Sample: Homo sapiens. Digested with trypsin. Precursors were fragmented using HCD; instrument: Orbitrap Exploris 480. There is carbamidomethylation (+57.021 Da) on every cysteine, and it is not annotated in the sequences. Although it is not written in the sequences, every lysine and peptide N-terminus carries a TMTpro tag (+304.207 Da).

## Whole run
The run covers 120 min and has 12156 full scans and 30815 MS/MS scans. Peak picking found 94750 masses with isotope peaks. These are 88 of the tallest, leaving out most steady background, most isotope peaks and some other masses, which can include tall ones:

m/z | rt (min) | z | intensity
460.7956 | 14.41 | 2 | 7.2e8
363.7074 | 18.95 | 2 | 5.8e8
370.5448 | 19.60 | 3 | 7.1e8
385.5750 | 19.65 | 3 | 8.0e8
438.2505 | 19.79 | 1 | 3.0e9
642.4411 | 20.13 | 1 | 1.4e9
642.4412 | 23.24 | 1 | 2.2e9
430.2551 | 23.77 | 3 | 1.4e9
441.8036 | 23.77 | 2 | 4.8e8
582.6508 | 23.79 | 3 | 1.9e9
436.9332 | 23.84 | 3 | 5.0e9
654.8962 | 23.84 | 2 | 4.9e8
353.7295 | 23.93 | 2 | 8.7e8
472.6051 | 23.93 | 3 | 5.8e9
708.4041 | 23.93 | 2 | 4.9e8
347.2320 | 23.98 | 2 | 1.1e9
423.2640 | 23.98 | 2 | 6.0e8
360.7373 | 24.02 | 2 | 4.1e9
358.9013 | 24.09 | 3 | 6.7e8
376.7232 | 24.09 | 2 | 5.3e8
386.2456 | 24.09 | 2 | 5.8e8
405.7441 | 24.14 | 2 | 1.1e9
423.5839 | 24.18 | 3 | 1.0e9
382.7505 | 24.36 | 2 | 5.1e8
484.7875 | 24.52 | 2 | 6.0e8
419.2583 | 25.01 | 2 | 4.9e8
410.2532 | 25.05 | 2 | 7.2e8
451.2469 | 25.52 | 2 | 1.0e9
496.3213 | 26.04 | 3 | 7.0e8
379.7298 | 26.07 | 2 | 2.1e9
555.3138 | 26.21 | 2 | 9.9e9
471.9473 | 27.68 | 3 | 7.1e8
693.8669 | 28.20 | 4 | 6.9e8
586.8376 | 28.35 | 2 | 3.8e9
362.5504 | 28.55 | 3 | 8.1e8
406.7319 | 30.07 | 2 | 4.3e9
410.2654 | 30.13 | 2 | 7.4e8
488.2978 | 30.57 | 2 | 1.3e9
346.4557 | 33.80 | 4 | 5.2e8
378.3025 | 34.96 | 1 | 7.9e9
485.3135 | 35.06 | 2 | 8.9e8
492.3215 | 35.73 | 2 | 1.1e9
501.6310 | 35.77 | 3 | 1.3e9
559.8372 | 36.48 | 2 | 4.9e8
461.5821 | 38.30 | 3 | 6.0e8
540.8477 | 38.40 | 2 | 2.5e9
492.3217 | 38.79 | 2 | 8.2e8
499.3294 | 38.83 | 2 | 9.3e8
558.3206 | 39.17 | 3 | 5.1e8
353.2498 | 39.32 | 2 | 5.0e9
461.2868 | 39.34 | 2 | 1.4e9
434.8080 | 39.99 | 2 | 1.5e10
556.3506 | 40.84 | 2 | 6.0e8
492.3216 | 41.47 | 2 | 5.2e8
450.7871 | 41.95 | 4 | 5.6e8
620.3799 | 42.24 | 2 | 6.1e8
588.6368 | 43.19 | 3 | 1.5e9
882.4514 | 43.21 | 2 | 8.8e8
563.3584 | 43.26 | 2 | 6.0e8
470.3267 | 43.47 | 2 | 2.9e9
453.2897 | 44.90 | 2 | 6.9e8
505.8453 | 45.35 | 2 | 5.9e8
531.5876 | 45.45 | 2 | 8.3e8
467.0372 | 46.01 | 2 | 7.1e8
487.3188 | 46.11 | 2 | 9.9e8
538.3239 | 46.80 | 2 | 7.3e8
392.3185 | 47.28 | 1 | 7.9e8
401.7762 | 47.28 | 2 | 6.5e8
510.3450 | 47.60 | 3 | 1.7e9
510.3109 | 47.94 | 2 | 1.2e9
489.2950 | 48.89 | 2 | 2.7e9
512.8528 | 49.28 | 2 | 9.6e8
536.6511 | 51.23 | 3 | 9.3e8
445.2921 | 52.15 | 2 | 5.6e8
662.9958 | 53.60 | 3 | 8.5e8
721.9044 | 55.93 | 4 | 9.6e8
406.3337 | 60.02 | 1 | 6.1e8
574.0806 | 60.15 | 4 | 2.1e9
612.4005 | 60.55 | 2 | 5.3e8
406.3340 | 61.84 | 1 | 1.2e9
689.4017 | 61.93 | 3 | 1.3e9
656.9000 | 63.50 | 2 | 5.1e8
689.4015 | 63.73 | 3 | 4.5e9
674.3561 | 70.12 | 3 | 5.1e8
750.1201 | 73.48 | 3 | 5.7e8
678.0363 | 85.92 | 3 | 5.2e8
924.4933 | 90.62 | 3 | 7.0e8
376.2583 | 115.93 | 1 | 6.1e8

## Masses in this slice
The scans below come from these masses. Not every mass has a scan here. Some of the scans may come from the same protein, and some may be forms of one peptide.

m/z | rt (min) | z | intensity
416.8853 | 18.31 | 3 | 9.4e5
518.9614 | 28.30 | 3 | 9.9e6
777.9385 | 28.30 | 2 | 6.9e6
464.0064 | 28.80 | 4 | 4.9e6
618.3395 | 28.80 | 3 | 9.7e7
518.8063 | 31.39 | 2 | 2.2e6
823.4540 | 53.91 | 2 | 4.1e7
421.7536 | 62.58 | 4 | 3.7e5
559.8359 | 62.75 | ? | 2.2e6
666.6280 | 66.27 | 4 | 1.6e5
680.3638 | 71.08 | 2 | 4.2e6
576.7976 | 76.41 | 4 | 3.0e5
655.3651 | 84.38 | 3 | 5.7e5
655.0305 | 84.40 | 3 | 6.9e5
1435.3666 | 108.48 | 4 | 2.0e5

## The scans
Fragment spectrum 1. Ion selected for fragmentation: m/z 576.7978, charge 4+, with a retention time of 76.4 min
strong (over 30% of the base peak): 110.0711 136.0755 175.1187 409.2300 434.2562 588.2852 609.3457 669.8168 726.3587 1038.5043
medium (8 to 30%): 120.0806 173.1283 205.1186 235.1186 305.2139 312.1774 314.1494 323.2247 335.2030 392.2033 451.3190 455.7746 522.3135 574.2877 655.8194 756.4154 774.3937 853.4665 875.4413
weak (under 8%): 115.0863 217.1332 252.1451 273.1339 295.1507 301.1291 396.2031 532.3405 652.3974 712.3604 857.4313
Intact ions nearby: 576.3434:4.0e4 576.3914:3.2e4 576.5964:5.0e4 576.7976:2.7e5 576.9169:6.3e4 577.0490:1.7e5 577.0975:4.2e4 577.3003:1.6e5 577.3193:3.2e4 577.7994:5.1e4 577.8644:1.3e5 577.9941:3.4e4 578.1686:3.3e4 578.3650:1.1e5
Peak labels: 175.1187 is y1 +R; 312.1774 is y2 +H; 409.2300 is y3 +P; 205.1186 is y3(2+); 522.3135 is y4 +L; 609.3457 is y5 +S; 756.4154 is y6 +F; 853.4665 is y7 +P; 434.2562 is b1 +E; 774.3937 is b4 +PQD; 875.4413 is b5 +T; 1038.5043 is b6 +Y; 588.2852 is b7(2+) +H; 669.8168 is b8(2+) +Y; 726.3587 is b9(2+) +L; 295.1507 is y2-NH3; 392.2033 is y3-NH3; 857.4313 is b5-H2O; 235.1186 is int(PH); 273.1339 is int(YH-CO); 301.1291 is int(YH); 110.0711 is imm H; 120.0806 is imm F; 136.0755 is imm Y; 305.2139 is whole tag
Candidate sequences:
  EPQDTYHYLPFSLPHR	0.99
Source protein: Clusterin (CLU, P10909)

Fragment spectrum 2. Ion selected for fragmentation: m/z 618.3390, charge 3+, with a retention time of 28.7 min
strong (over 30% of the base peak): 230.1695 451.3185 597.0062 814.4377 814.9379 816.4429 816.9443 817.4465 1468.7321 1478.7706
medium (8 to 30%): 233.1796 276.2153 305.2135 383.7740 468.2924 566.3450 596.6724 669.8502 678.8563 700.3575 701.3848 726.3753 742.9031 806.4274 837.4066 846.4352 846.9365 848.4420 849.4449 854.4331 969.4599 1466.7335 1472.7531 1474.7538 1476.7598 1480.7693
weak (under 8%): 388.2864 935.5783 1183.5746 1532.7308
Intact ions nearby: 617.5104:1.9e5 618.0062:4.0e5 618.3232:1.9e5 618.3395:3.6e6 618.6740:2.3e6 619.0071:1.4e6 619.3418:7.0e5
Peak labels: 451.3185 is y1 +K; 566.3450 is y2 +D; 726.3753 is y3 +C; 854.4331 is y4 +Q; 969.4599 is y5 +D; 701.3848 is y6(2+) +K; 837.4066 is y4-NH3; 935.5783 is b3-CH4SO; 597.0062 is p-CH4SO(3+); 305.2135 is whole tag
Candidate sequences:
  M[+15.9949]KDQCDK	0.90
Source protein: Clusterin (CLU, P10909)

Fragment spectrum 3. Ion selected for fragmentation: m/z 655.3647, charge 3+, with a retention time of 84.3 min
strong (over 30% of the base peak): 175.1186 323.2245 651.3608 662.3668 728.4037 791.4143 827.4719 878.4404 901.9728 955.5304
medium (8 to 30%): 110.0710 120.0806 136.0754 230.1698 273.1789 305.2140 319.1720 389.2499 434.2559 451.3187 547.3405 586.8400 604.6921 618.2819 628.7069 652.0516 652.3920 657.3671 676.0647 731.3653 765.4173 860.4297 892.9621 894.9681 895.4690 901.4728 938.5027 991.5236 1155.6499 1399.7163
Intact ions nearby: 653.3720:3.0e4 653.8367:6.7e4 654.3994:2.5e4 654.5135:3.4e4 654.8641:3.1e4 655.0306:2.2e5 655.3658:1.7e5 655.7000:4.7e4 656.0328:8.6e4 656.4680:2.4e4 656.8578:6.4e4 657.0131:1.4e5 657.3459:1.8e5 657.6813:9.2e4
Peak labels: 175.1186 is y1 +R; 389.2499 is y3 +LT; 273.1789 is y4(2+) +R; 586.8400 is y10(2+); 651.3608 is y11(2+) +E; 765.4173 is y13(2+) +LD; 434.2559 is b1 +E; 547.3405 is b2 +L; 662.3668 is b3 +D; 791.4143 is b4 +E; 878.4404 is b5 +S; 991.5236 is b6 +L; 657.3671 is y5-NH3; 728.4037 is y6-NH3; 827.4719 is y7-NH3; 955.5304 is y8-NH3; 1155.6499 is y10-NH3; 1399.7163 is y12-NH3; 860.4297 is b5-H2O; 305.2140 is whole tag
Candidate sequences:
  ELDESLQVAERLTR picked at isotope +1	0.99
Source protein: Clusterin (CLU, P10909)

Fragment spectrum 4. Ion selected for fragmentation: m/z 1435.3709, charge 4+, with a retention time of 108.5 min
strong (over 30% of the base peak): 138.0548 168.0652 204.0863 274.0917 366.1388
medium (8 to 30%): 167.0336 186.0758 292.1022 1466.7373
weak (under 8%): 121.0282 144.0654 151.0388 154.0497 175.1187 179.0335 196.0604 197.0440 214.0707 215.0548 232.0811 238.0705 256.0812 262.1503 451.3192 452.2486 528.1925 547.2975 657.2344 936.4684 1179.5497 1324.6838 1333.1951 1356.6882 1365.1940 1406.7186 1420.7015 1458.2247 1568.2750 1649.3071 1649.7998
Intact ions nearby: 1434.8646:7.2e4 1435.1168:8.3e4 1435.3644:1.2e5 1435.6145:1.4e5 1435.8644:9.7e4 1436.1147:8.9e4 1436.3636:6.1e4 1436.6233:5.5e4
Peak labels: 175.1187 is y1 +R; 262.1503 is y2 +S; 547.2975 is y4 +WV; 936.4684 is y7 +QFN; 1179.5497 is y9 +NE; 1420.7015 is y11 +QL; 452.2486 is b1 +M[+15.9949]; 138.0548 is HexNAc fragment oxonium; 144.0654 is HexNAc fragment oxonium; 168.0652 is HexNAc-2H2O oxonium; 186.0758 is HexNAc-H2O oxonium; 204.0863 is HexNAc oxonium; 274.0917 is NeuAc-H2O oxonium; 292.1022 is NeuAc oxonium; 366.1388 is HexHexNAc oxonium; 528.1925 is Hex2HexNAc oxonium; 657.2344 is HexHexNAcNeuAc oxonium; 1365.1940 is Y0(2+); 1466.7373 is Y1(2+); 1568.2750 is Y2(2+); 1649.3071 is Y3(2+); 1649.7998 is Y3(2+)+i
Candidate sequences:
  M[+15.9949]LNTSSLLEQLNEQFNWVSR plus an N-glycan near 3009 Da; its composition is open	0.90
Source protein: Clusterin (CLU, P10909)

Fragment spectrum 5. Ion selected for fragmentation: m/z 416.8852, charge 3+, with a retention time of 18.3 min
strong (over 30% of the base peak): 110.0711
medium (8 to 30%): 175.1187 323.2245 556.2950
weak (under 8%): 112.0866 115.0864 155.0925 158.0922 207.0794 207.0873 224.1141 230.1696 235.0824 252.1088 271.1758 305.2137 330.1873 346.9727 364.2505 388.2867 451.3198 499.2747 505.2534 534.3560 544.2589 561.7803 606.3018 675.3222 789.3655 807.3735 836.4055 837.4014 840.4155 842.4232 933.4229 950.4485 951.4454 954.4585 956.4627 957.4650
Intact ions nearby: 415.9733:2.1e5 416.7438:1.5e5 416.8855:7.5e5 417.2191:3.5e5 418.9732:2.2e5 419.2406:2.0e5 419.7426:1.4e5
Peak labels: 175.1187 is y1 +R; 505.2534 is y4 +GCL; 606.3018 is y5 +T; 807.3735 is y7 +NS; 158.0922 is y1-NH3; 271.1758 is y2-NH3; 675.3222 is y6-H2O; 789.3655 is y7-H2O; 110.0711 is imm H; 112.0866 is imm R-NH3; 305.2137 is whole tag
Candidate sequences:
  HNSTGCLR	0.98
Source protein: Clusterin (CLU, P10909)

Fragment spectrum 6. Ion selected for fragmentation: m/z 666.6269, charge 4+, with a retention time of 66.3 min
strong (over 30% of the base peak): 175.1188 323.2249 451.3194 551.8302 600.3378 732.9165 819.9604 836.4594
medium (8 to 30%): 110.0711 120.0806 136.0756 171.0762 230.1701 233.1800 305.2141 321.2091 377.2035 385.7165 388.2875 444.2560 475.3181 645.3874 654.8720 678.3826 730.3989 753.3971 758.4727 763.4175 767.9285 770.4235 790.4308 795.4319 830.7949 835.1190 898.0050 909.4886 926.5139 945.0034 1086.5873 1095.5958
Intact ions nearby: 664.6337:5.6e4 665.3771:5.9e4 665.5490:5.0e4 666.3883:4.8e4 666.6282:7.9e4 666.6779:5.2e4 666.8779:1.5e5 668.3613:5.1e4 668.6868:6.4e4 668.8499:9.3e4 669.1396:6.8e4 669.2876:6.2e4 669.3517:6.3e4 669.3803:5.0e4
Peak labels: 175.1188 is y1 +R; 444.2560 is y4 +P[+15.9949]GV; 770.4235 is y7 +P[+15.9949]GR; 385.7165 is y7(2+); 926.5139 is y9 +GV; 654.8720 is y13(2+); 732.9165 is y15(2+) +GV; 790.4308 is y16(2+) +D; 730.3989 is y22(3+); 475.3181 is b2 +GL; 645.3874 is b4 +P[+15.9949]G; 758.4727 is b5 +L; 600.3378 is b9(2+); 678.3826 is b11(2+) +GV; 763.4175 is b13(2+) +P[+15.9949]G; 819.9604 is b14(2+) +L; 898.0050 is b16(2+) +VG; 753.3971 is y7-NH3; 377.2035 is y7-NH3(2+); 909.4886 is y9-NH3; 945.0034 is y19-NH3(2+); 1086.5873 is y22-NH3(2+); 171.0762 is int(P[+15.9949]G); 305.2141 is whole tag
Candidate sequences:
  GLP[+15.9949]GLP[+15.9949]GRDGVP[+15.9949]GLVGVP[+15.9949]GRP[+15.9949]GVR	0.75
Source protein: Collagen alpha-1(XXI) chain (COL21A1, Q96P44), if the peptide is right

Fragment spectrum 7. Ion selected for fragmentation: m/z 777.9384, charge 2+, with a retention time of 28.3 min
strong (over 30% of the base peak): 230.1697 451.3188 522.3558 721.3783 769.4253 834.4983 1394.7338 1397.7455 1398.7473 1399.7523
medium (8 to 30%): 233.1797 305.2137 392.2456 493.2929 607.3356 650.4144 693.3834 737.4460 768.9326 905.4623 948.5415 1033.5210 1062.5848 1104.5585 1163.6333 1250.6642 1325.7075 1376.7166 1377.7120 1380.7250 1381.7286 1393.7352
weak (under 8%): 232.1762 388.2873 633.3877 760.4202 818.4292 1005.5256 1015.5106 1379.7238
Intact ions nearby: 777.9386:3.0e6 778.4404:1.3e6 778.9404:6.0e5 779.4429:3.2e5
Peak labels: 451.3188 is y1 +K; 522.3558 is y2 +A; 650.4144 is y3 +Q; 737.4460 is y4 +S; 834.4983 is y5 +P; 948.5415 is y6 +N; 1062.5848 is y7 +N; 1163.6333 is y8 +T; 392.2456 is b1 +S; 493.2929 is b2 +T; 607.3356 is b3 +N; 721.3783 is b4 +N; 818.4292 is b5 +P; 905.4623 is b6 +S; 1033.5210 is b7 +Q; 1104.5585 is b8 +A; 633.3877 is y3-NH3; 1015.5106 is b7-H2O; 693.3834 is a4; 1005.5256 is a7; 768.9326 is p-H2O(2+); 769.4253 is p-NH3(2+); 305.2137 is whole tag
Candidate sequences:
  STNNPSQAK	0.99
Source protein: Clusterin (CLU, P10909)

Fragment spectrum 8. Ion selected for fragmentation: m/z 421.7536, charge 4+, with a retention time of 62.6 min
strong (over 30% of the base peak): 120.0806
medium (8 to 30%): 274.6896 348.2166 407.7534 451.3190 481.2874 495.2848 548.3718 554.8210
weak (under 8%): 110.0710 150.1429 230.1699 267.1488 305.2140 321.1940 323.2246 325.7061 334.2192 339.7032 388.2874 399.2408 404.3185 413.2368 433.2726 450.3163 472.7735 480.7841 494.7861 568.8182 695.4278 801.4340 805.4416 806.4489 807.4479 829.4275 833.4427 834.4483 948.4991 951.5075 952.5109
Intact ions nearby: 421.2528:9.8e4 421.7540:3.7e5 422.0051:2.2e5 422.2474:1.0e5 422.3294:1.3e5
Peak labels: 451.3190 is y1 +K; 548.3718 is y2 +P; 274.6896 is y2(2+); 695.4278 is b3 +RPH; 348.2166 is b3(2+); 495.2848 is b5(2+) +FF; 568.8182 is b6(2+) +F; 339.7032 is b3-NH3(2+); 413.2368 is b4-NH3(2+); 110.0710 is imm H; 120.0806 is imm F; 305.2140 is whole tag
Candidate sequences:
  RPHFFFPK	0.90
Source protein: Clusterin (CLU, P10909)

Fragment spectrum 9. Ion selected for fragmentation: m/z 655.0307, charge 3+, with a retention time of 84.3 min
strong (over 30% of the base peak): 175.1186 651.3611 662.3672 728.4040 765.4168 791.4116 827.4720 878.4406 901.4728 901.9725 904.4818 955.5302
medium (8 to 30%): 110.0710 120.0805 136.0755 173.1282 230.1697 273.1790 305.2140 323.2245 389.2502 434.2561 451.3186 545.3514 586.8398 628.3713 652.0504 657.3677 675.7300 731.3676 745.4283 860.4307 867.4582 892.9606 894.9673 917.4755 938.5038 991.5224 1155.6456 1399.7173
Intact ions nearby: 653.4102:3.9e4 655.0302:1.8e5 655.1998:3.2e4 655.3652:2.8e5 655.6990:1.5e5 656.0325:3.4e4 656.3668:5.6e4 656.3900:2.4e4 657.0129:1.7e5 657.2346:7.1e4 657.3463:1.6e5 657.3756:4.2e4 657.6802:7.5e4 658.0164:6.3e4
Peak labels: 175.1186 is y1 +R; 389.2502 is y3 +LT; 545.3514 is y4 +R; 273.1790 is y4(2+); 745.4283 is y6 +AE; 586.8398 is y10(2+); 651.3611 is y11(2+) +E; 765.4168 is y13(2+) +LD; 434.2561 is b1 +E; 662.3672 is b3 +LD; 791.4116 is b4 +E; 878.4406 is b5 +S; 991.5224 is b6 +L; 657.3677 is y5-NH3; 728.4040 is y6-NH3; 827.4720 is y7-NH3; 955.5302 is y8-NH3; 1155.6456 is y10-NH3; 1399.7173 is y12-NH3; 860.4307 is b5-H2O; 305.2140 is whole tag
Candidate sequences:
  ELDESLQVAERLTR	0.99
Source protein: Clusterin (CLU, P10909)

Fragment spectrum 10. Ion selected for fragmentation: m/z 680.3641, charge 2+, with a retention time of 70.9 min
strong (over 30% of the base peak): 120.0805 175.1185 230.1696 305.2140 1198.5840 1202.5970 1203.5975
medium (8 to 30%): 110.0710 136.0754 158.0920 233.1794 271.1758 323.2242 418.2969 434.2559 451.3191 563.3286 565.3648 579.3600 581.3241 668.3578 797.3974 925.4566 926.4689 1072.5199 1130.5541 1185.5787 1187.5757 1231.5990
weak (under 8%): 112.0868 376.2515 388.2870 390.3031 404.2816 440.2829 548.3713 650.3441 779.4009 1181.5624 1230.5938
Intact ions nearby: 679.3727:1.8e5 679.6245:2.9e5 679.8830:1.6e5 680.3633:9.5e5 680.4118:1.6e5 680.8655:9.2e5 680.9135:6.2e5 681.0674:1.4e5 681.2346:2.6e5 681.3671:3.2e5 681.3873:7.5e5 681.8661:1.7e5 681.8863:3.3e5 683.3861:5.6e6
Peak labels: 175.1185 is y1 +R; 563.3286 is y4 +QFI; 779.4009 is y6 +SE; 926.4689 is y7 +F; 434.2559 is b1 +E; 581.3241 is b2 +F; 668.3578 is b3 +S; 797.3974 is b4 +E; 925.4566 is b5 +Q; 1072.5199 is b6 +F; 158.0920 is y1-NH3; 271.1758 is y2-NH3; 650.3441 is b3-H2O; 112.0868 is imm R-NH3; 120.0805 is imm F; 305.2140 is whole tag
Candidate sequences:
  EFSEQFIR	0.99
Source protein: Collagen alpha-1(XXI) chain (COL21A1, Q96P44)

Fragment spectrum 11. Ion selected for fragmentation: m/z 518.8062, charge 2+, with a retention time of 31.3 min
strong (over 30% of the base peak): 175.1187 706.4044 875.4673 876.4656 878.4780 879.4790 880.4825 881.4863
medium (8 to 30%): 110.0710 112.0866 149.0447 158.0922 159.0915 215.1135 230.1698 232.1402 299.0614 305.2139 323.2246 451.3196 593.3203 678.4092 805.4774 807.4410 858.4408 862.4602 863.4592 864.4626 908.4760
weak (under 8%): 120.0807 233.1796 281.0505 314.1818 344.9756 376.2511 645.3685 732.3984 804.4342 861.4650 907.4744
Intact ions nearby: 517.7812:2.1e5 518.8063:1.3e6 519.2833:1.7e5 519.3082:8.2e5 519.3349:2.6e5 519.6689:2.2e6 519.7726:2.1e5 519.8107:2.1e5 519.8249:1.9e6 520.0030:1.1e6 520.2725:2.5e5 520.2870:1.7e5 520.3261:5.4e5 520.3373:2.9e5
Peak labels: 175.1187 is y1 +R; 232.1402 is y2 +G; 645.3685 is y7; 593.3203 is b4; 706.4044 is b5 +L; 805.4774 is b6 +V; 158.0922 is y1-NH3; 215.1135 is y2-NH3; 314.1818 is y3-NH3; 678.4092 is a5; 112.0866 is imm R-NH3; 305.2139 is whole tag
Candidate sequences:
  SGSGLVGR	0.99
Source protein: Clusterin (CLU, P10909)

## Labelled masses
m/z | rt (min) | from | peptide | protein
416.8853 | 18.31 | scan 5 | HNSTGCLR | CLU
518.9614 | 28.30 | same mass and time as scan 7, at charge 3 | STNNPSQAK | CLU
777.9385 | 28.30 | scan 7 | STNNPSQAK | CLU
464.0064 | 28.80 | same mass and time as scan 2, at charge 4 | M[+15.9949]KDQCDK | CLU
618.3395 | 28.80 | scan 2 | M[+15.9949]KDQCDK | CLU
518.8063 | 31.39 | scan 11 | SGSGLVGR | CLU
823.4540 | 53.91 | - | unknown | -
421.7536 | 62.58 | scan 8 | RPHFFFPK | CLU
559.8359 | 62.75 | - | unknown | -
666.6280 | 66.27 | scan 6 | GLP[+15.9949]GLP[+15.9949]GRDGVP[+15.9949]GLVGVP[+15.9949]GRP[+15.9949]GVR (uncertain) | COL21A1, if the peptide is right
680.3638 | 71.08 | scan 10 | EFSEQFIR | COL21A1
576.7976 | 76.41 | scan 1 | EPQDTYHYLPFSLPHR | CLU
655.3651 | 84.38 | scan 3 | ELDESLQVAERLTR picked at isotope +1 | CLU
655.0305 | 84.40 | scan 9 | ELDESLQVAERLTR | CLU
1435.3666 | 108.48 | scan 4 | M[+15.9949]LNTSSLLEQLNEQFNWVSR carrying about 3009 Da of N-glycan of unsettled composition | CLU

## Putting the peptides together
- Scans 1, 2, 3, 4, 5, 7, 8, 9 and 11: 8 peptides of Clusterin (CLU, P10909). These scans cover residues 131-138, 199-222, 290-304, 314-322, 326-339 and 352-371 of its 449 residues.